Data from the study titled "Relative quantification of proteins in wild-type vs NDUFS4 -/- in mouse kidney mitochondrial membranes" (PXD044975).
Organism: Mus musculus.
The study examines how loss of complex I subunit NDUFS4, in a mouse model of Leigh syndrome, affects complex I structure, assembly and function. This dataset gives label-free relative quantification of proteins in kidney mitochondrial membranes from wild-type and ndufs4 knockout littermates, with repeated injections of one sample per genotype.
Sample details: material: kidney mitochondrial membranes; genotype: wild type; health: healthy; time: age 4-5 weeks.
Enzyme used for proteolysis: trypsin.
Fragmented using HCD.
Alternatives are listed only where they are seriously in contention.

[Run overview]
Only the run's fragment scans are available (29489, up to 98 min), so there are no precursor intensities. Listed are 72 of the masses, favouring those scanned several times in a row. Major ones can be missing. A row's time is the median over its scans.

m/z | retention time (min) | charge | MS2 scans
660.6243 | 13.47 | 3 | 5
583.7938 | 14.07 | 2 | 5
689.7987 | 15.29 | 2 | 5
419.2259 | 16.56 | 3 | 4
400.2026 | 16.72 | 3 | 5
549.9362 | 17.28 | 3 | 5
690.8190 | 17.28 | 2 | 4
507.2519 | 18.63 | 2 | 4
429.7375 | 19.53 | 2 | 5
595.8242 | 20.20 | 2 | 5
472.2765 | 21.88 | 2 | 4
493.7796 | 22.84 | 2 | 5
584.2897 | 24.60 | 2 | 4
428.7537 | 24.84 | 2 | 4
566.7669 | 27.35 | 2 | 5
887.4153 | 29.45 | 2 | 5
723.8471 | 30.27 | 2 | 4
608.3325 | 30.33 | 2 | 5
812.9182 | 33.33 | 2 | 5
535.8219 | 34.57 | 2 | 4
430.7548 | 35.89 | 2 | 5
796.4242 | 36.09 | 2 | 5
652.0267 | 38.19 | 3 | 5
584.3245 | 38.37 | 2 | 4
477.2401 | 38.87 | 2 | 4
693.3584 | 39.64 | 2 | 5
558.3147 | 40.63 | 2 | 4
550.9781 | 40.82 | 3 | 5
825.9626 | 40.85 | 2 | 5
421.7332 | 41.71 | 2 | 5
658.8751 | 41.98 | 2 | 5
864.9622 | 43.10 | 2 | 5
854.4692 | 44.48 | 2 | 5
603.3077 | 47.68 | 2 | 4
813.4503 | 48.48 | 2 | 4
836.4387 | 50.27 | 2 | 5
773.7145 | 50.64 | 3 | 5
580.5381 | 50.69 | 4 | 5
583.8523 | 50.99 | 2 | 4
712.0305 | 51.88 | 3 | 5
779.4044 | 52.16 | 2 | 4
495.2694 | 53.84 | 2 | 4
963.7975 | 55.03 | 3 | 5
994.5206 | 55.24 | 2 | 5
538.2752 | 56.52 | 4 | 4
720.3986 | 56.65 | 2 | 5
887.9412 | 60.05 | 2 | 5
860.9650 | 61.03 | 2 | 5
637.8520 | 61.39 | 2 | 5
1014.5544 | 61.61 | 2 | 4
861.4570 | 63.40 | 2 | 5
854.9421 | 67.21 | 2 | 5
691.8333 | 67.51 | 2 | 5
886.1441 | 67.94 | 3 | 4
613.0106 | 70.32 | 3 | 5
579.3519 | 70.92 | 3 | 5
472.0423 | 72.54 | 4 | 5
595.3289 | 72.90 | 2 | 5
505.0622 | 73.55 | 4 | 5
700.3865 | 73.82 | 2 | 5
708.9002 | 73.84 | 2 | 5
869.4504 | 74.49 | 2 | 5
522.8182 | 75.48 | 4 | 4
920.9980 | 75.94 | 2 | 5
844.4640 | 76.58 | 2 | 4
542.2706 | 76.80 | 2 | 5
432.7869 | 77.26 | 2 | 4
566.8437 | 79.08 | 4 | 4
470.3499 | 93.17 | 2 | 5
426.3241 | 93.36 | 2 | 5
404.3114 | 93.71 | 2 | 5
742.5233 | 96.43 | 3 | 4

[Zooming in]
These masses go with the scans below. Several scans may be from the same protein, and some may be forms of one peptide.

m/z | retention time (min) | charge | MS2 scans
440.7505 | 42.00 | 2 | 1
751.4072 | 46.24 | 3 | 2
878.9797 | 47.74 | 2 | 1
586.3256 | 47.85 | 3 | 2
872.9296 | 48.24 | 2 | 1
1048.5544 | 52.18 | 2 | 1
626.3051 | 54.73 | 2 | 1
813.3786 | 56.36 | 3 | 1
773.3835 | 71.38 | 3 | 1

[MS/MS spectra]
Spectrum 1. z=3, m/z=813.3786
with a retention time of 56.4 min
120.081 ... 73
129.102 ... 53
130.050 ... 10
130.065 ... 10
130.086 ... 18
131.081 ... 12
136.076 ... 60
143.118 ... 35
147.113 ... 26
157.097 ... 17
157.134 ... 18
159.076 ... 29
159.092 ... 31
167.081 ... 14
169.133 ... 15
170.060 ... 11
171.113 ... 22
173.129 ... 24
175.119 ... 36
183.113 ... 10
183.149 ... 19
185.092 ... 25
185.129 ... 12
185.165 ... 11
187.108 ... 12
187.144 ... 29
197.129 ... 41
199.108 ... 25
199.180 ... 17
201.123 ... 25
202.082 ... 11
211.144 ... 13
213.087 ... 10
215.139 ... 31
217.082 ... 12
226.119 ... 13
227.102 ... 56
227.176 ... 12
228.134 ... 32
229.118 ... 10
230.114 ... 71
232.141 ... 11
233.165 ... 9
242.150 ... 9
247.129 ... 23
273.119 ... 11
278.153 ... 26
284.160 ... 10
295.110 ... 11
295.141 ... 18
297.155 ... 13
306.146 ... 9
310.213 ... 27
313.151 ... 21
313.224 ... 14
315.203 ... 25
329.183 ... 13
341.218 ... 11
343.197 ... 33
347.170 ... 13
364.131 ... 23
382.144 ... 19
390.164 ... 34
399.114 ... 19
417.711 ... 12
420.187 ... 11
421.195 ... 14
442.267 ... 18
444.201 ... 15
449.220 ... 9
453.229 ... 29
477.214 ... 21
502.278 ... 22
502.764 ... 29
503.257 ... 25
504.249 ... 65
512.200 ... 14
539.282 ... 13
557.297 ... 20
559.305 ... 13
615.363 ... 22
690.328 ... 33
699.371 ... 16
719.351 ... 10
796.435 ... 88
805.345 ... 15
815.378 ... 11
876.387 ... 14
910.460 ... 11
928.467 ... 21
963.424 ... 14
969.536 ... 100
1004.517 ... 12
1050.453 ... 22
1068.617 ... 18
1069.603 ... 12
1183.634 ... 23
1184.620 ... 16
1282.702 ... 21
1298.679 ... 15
Best candidate: GLGLESEELPSQM[+15.9949]SSADWPEMK with an M+1 precursor
How sure: 90%
Source protein: Alpha-methylacyl-CoA racemase (Amacr, O09174)
Assigned peaks: 129.102 is y1-H2O, 130.086 is y1-NH3, 143.118 is a2, 147.113 is y1, 159.092 is immonium W, 171.113 is b2, 228.134 is b3, 278.153 is y2, 295.141 is internal PSQ-H2O, 313.151 is internal PSQ, 313.224 is a4, 341.218 is b4, 504.249 is y4, 539.282 is b6-H2O, 557.297 is b6, 690.328 is y5, 815.378 is b8, 876.387 is y7, 910.460 is b9-H2O, 928.467 is b9, 963.424 is y8, 1050.453 is y9

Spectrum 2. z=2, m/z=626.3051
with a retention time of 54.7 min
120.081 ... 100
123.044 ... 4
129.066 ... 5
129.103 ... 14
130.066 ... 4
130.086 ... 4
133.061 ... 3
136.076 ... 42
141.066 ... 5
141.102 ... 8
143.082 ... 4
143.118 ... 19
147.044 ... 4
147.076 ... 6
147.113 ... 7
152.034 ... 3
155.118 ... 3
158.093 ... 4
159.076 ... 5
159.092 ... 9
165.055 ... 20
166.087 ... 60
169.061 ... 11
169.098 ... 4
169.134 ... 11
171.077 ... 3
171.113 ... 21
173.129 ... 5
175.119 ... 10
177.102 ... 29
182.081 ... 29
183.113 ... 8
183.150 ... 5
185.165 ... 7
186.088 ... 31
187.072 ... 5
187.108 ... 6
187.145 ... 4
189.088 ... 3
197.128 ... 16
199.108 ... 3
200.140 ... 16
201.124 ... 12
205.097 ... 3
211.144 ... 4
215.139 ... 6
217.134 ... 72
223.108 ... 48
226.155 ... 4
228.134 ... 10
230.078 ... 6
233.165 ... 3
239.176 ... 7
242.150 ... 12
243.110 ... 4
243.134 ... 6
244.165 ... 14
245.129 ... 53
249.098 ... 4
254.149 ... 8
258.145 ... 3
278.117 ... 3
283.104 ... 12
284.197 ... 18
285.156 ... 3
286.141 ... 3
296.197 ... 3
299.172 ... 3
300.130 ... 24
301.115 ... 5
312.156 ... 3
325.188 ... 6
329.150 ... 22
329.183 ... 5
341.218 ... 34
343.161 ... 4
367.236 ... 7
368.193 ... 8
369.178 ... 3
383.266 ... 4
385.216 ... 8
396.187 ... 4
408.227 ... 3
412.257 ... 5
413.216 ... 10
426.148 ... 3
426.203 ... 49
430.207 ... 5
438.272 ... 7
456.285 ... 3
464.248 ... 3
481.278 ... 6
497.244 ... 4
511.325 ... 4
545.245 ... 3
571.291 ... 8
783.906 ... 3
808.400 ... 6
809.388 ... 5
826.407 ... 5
Best candidate: GQNILDGGAPFY
How sure: 99%
Source protein: Alpha-methylacyl-CoA racemase (Amacr, O09174)
Assigned peaks: 120.081 is immonium F, 136.076 is immonium Y, 158.093 is a2, 169.061 is b2-NH3, 182.081 is y1, 186.088 is b2, 230.078 is internal DGG, 283.104 is b3-NH3, 286.141 is internal LDG, 300.130 is b3, 301.115 is internal DGGA, 329.150 is y2, 341.218 is internal NIL, 343.161 is internal LDGG, 396.187 is b4-NH3, 413.216 is b4, 426.203 is y3, 497.244 is y4, 808.400 is b9-H2O, 809.388 is b9-NH3, 826.407 is b9

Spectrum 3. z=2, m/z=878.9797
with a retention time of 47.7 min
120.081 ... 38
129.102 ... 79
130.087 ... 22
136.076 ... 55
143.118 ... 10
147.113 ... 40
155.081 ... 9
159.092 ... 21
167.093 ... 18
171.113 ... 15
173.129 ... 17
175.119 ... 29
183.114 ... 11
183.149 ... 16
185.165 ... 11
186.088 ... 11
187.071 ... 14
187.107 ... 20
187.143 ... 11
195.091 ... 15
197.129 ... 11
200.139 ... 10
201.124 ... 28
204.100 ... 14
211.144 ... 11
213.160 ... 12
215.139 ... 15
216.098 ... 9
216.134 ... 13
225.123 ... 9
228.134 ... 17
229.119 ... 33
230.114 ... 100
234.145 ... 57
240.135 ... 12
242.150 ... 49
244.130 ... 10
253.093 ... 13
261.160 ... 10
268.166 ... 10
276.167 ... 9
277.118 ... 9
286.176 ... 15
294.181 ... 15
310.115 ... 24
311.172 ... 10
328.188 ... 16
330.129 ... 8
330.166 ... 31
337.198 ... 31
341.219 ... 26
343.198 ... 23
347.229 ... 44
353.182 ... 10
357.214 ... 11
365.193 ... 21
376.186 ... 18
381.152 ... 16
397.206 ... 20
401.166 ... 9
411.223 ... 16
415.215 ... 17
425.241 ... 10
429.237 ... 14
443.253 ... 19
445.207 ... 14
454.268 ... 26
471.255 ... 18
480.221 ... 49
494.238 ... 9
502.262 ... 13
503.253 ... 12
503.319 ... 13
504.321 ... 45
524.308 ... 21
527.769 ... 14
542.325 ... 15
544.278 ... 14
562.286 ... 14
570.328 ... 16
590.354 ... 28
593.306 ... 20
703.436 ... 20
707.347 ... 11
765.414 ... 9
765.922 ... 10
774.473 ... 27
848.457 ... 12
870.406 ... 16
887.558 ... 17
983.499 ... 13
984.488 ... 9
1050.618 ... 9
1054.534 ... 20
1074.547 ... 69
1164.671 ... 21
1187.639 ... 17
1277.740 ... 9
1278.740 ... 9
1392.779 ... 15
Best candidate: VAGHDINYLALSGVLSK
How sure: 99%
Source protein: Alpha-methylacyl-CoA racemase (Amacr, O09174)
Assigned peaks: 129.102 is y1-H2O, 130.087 is y1-NH3, 136.076 is immonium Y, 143.118 is a2, 147.113 is y1, 171.113 is b2, 200.139 is a3, 216.134 is y2-H2O, 228.134 is b3, 234.145 is y2, 244.130 is internal SGV, 310.115 is internal GHD, 337.198 is a4, 347.229 is y3, 357.214 is internal LSGV, 365.193 is b4, 381.152 is internal AGHD, 480.221 is b5, 503.319 is y5, 527.769 is b10++, 590.354 is y6, 593.306 is b6, 703.436 is y7, 707.347 is b7, 765.414 is y14++, 765.922 is y14++ 13C, 774.473 is y8, 870.406 is b8, 887.558 is y9, 983.499 is b9, 1050.618 is y10, 1054.534 is b10, 1164.671 is y11, 1277.740 is y12, 1278.740 is y12 13C, 1392.779 is y13

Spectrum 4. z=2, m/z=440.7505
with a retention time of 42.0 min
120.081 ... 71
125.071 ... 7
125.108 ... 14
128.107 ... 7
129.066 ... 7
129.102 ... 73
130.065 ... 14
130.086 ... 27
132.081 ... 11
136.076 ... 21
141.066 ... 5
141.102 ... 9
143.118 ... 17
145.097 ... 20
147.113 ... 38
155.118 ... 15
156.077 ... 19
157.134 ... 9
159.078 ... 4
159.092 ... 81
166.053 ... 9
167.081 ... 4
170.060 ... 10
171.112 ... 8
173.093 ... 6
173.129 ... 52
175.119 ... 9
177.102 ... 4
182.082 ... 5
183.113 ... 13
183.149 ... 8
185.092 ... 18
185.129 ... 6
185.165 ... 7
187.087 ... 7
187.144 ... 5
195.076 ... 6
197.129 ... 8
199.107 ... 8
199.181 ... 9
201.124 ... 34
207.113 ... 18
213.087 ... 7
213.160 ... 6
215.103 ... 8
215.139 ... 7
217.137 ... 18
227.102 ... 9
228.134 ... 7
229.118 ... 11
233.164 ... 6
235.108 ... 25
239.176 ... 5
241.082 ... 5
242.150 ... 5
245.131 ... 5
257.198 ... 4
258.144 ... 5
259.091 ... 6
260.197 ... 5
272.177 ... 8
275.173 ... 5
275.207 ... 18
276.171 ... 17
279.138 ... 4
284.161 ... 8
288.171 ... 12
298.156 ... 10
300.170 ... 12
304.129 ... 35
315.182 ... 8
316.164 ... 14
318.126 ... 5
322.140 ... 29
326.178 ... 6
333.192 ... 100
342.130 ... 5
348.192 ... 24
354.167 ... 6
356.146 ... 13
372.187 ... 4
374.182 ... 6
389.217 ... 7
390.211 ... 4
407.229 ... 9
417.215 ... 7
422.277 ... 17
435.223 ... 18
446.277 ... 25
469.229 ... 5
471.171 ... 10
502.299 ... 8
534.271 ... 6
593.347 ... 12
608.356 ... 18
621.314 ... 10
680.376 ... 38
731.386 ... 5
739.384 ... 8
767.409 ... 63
Best candidate: LSSFLWK
How sure: 99%
Source protein: Alpha-methylacyl-CoA racemase (Amacr, O09174)
Assigned peaks: 120.081 is immonium F, 129.102 is y1-H2O, 130.086 is y1-NH3, 147.113 is y1, 159.092 is immonium W, 173.129 is a2, 183.113 is b2-H2O, 201.124 is b2, 304.129 is internal SSF-H2O, 315.182 is y2-H2O, 316.164 is y2-NH3, 322.140 is internal SSF, 333.192 is y2, 348.192 is internal SFL, 407.229 is a4, 417.215 is b4-H2O, 435.223 is b4, 446.277 is y3, 534.271 is internal SFLW, 593.347 is y4, 680.376 is y5, 767.409 is y6

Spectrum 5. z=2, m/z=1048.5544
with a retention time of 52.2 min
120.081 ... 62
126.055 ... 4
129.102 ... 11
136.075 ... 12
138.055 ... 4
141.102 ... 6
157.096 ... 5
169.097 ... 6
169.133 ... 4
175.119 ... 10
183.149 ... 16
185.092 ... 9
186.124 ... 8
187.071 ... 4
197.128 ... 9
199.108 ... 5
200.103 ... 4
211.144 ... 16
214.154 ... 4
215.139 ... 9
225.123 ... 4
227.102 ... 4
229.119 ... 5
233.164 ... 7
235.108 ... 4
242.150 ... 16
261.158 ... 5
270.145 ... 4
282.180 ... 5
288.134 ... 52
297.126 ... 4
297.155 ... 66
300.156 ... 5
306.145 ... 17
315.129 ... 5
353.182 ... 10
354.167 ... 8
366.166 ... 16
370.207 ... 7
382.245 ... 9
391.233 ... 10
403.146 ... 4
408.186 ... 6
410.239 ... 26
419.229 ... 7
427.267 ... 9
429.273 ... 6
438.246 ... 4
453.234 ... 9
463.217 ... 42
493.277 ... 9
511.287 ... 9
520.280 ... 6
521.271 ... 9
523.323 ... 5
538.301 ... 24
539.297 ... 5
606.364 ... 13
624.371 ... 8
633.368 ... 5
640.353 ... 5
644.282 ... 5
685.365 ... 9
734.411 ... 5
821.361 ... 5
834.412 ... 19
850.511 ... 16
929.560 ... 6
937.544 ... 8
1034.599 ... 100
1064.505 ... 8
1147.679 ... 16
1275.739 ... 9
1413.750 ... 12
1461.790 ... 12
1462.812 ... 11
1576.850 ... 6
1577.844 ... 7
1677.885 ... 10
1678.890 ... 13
Best candidate: ASFITDGEQLPSPRPAPLLS
How sure: 99%
Source protein: Alpha-methylacyl-CoA racemase (Amacr, O09174)
Assigned peaks: 120.081 is immonium F, 282.180 is internal APL, 288.134 is b3-H2O, 306.145 is b3, 315.129 is internal GEQ, 391.233 is a4, 403.146 is internal TDGE, 419.229 is b4, 429.273 is y4, 438.246 is internal PSPR, 520.280 is b5, 821.361 is b8, 834.412 is b16++, 850.511 is y8, 937.544 is y9, 1034.599 is y10, 1147.679 is y11, 1275.739 is y12, 1461.790 is y14, 1576.850 is y15, 1577.844 is y15 13C, 1677.885 is y16, 1678.890 is y16 13C

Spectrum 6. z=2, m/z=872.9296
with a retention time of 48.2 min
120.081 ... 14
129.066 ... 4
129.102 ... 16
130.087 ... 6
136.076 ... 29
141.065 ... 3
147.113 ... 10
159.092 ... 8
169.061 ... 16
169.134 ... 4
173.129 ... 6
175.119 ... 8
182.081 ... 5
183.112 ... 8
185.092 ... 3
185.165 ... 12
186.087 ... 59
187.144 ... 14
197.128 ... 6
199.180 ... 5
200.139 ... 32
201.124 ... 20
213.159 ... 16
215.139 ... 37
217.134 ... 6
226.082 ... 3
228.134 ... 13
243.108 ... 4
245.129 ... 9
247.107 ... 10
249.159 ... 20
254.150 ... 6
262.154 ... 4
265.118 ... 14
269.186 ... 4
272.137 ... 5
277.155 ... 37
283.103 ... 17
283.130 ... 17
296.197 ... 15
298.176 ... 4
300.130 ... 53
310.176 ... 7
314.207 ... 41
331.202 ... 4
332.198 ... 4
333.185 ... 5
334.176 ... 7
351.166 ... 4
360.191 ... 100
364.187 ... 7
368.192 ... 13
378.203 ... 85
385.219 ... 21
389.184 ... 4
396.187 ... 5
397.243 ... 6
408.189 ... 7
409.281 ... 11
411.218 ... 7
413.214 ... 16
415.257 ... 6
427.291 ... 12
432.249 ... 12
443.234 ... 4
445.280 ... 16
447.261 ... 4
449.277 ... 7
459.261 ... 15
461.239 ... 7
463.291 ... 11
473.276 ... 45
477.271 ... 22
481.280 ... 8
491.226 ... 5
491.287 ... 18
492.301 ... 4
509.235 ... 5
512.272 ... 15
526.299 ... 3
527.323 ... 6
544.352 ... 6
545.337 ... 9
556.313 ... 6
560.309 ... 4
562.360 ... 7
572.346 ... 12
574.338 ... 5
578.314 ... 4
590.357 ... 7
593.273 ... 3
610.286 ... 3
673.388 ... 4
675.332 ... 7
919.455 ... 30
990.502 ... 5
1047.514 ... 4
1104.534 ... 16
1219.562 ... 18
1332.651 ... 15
Compared with scan 2, the neutral mass is about 493.25 Da heavier. Recurring here: that scan's b2, b3 and b4. Moved by the same mass: that scan's y1 to 675.332 (y5 here), y3 to 919.455 (y7 here).
Best candidate: GQNILDGGAPFYTTYK
How sure: 99%
Source protein: Alpha-methylacyl-CoA racemase (Amacr, O09174)
Assigned peaks: 120.081 is immonium F, 129.102 is y1-H2O, 130.087 is y1-NH3, 136.076 is immonium Y, 147.113 is y1, 169.061 is b2-NH3, 186.087 is b2, 272.137 is a3, 283.103 is b3-NH3, 300.130 is b3, 310.176 is y2, 385.219 is a4, 396.187 is b4-NH3, 408.189 is internal PFY, 413.214 is b4, 512.272 is y4, 526.299 is b5, 610.286 is y11++, 675.332 is y5, 919.455 is y7, 1047.514 is y9, 1104.534 is y10, 1219.562 is y11, 1332.651 is y12

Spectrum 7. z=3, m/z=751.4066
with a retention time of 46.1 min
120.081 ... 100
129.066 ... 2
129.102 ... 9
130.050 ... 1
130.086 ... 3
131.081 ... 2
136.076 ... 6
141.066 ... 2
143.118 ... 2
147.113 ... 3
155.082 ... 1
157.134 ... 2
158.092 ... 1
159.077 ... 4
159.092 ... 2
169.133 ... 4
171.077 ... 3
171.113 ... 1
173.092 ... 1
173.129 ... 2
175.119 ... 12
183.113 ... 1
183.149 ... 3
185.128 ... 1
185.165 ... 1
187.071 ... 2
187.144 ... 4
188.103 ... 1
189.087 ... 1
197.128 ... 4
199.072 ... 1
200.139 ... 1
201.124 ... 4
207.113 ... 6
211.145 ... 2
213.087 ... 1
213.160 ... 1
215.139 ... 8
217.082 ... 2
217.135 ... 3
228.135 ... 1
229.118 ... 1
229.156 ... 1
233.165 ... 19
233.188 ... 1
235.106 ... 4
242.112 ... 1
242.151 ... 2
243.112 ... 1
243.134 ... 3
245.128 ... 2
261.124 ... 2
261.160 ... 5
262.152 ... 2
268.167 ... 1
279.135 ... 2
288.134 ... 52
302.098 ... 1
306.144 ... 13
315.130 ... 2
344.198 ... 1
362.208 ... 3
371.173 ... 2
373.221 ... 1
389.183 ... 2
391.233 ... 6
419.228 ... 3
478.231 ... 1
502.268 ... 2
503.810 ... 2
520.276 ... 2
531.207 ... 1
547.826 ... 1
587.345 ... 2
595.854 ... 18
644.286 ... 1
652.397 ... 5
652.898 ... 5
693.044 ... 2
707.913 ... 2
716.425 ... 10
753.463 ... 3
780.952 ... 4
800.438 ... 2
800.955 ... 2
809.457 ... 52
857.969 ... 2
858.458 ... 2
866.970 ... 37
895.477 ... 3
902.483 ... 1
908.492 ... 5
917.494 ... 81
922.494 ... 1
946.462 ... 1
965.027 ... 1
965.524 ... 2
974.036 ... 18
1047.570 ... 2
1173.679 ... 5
Relative to scan 5, the neutral mass is about 156.10 Da heavier. Shared peaks include scan 5's b3, b4 and b5.
Best candidate: ASFITDGEQLPSPRPAPLLSR
How sure: 99%
Source protein: Alpha-methylacyl-CoA racemase (Amacr, O09174)
Assigned peaks: 120.081 is immonium F, 131.081 is a2, 141.066 is b2-H2O, 158.092 is y1-NH3, 159.077 is b2, 173.129 is internal LS-CO, 175.119 is y1, 183.113 is internal LS-H2O, 183.149 is internal LP-CO, 187.071 is internal GE, 187.144 is internal IT-CO, 189.087 is internal TD-CO, 197.128 is internal IT-H2O, 199.072 is internal TD-H2O, 201.124 is internal LS, 207.113 is internal SF-CO, 211.145 is internal LP, 215.139 is internal IT, 217.082 is internal TD, 233.165 is internal FI-CO, 235.106 is internal SF, 242.151 is internal QL, 261.160 is internal FI, 262.152 is y2, 288.134 is b3-H2O, 302.098 is internal DGE, 306.144 is b3, 315.130 is internal GEQ, 344.198 is internal FIT-H2O, 362.208 is internal FIT, 391.233 is a4, 419.228 is b4, 502.268 is b5-H2O, 503.810 is y9++, 520.276 is b5, 587.345 is y11-NH3++, 595.854 is y11++, 652.397 is y12++, 652.898 is y12++ 13C, 707.913 is y13-NH3++, 716.425 is y13++, 753.463 is y7, 780.952 is y14++, 809.457 is y15++, 857.969 is y16-H2O++, 858.458 is y16-NH3++, 866.970 is y16++, 908.492 is y17-H2O++, 917.494 is y17++, 965.027 is y18-H2O++, 965.524 is y18-NH3++, 974.036 is y18++, 1047.570 is y19++, 1173.679 is y11-NH3

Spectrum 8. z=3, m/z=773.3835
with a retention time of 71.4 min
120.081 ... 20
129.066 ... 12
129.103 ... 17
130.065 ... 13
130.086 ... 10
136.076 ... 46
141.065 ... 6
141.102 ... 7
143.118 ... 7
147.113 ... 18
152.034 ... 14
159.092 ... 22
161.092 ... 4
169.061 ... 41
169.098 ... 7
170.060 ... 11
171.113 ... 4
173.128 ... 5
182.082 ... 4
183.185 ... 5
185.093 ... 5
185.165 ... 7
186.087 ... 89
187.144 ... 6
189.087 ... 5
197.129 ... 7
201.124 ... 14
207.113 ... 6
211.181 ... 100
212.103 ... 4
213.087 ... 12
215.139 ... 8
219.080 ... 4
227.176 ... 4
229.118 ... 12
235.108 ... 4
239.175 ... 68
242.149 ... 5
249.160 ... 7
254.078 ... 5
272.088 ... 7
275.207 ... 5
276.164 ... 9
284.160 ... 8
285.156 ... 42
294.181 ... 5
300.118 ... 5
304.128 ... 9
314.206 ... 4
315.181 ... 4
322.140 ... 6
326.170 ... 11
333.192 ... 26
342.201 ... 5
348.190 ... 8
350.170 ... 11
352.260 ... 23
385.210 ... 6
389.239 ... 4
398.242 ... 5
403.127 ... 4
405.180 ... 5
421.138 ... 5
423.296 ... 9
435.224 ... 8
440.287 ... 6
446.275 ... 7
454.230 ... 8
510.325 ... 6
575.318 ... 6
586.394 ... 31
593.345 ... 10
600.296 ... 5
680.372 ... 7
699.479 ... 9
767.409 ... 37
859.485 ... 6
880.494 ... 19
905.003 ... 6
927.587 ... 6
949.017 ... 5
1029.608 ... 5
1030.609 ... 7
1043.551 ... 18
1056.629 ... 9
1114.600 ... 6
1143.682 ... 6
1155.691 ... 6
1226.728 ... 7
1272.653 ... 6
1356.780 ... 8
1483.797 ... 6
Against scan 4, the neutral mass is about 1437.64 Da heavier. Shared peaks include scan 4's y1, y2, y3, y4, y5 and y6.
Best candidate: GQVIDSSMVEGTAYLSSFLWK
How sure: 99%
Source protein: Alpha-methylacyl-CoA racemase (Amacr, O09174)
Assigned peaks: 120.081 is immonium F, 129.103 is y1-H2O, 130.086 is y1-NH3, 136.076 is immonium Y, 147.113 is y1, 159.092 is immonium W, 169.061 is b2-NH3, 186.087 is b2, 285.156 is b3, 304.128 is internal SSF-H2O, 315.181 is y2-H2O, 322.140 is internal SSF, 333.192 is y2, 348.190 is internal AYL, 398.242 is b4, 405.180 is internal SSMV, 421.138 is internal DSSM, 435.224 is internal AYLS, 446.275 is y3, 593.345 is y4, 600.296 is b6, 680.372 is y5, 767.409 is y6, 880.494 is y7, 1043.551 is y8, 1114.600 is y9, 1272.653 is y11

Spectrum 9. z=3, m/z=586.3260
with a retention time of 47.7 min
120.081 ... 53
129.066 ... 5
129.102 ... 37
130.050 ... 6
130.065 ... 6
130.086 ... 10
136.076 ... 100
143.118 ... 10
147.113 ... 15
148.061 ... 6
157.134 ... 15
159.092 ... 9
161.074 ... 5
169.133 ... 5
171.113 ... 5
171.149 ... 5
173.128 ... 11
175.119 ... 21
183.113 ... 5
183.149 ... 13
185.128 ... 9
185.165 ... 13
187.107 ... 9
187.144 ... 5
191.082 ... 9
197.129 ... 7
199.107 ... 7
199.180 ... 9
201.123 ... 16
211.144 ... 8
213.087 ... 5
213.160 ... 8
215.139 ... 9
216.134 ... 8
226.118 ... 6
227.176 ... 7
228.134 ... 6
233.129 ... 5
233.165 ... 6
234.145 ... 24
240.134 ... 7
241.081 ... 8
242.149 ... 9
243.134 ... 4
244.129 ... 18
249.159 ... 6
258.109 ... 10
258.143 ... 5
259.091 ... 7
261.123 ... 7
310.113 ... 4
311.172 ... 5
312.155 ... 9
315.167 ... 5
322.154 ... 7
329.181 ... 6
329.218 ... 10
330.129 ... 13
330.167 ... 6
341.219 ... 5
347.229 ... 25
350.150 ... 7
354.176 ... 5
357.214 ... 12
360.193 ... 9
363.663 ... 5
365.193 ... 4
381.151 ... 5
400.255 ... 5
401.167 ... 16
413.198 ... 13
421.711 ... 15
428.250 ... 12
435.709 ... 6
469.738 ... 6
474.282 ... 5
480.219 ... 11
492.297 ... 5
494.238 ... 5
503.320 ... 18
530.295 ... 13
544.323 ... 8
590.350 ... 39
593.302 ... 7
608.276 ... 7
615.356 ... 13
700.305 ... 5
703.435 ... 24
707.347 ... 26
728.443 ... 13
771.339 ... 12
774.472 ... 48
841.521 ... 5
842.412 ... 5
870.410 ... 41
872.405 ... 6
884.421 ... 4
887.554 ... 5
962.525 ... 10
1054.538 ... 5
Same neutral mass as scan 3, at another charge and at about the same time. The peaks in common include that scan's y1, y2, y3, y5, y6, y7, y8 and y9.
Best candidate: VAGHDINYLALSGVLSK
How sure: 99%
Source protein: Alpha-methylacyl-CoA racemase (Amacr, O09174)
Assigned peaks: 129.066 is internal AG, 129.102 is y1-H2O, 130.086 is y1-NH3, 136.076 is immonium Y, 143.118 is a2, 147.113 is y1, 157.134 is internal LA-CO, 171.113 is b2, 173.128 is internal LS-CO, 183.113 is internal LS-H2O, 185.128 is internal LA, 185.165 is internal VL-CO, 201.123 is internal LS, 213.160 is internal VL, 215.139 is y4-NH3++, 216.134 is y2-H2O, 226.118 is internal SGV-H2O, 228.134 is b3, 234.145 is y2, 240.134 is internal LSG-H2O, 244.129 is internal SGV, 258.143 is internal LSG, 310.113 is internal GHD, 329.181 is internal ALSG, 329.218 is y3-H2O, 347.229 is y3, 354.176 is b7++, 357.214 is internal LSGV, 365.193 is b4, 381.151 is internal AGHD, 435.709 is b8++, 480.219 is b5, 503.320 is y5, 590.350 is y6, 593.302 is b6, 703.435 is y7, 707.347 is b7, 774.472 is y8, 842.412 is a8, 870.410 is b8, 887.554 is y9, 1054.538 is b10

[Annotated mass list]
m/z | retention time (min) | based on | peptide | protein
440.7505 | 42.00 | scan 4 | LSSFLWK | Amacr
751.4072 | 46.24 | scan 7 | ASFITDGEQLPSPRPAPLLSR | Amacr
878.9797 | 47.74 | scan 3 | VAGHDINYLALSGVLSK | Amacr
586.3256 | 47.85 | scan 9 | VAGHDINYLALSGVLSK | Amacr
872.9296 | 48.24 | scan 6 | GQNILDGGAPFYTTYK | Amacr
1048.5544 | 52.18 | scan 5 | ASFITDGEQLPSPRPAPLLS | Amacr
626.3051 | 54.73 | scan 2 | GQNILDGGAPFY | Amacr
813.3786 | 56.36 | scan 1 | GLGLESEELPSQM[+15.9949]SSADWPEMK with an M+1 precursor | Amacr
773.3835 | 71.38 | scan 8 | GQVIDSSMVEGTAYLSSFLWK | Amacr

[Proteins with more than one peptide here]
- Scans 1, 2, 3, 4, 5, 6, 7, 8 and 9: 8 peptides of Alpha-methylacyl-CoA racemase (Amacr, O09174). These scans cover residues 118-134, 176-196, 208-223, 246-267 and 312-332 of its 381 residues.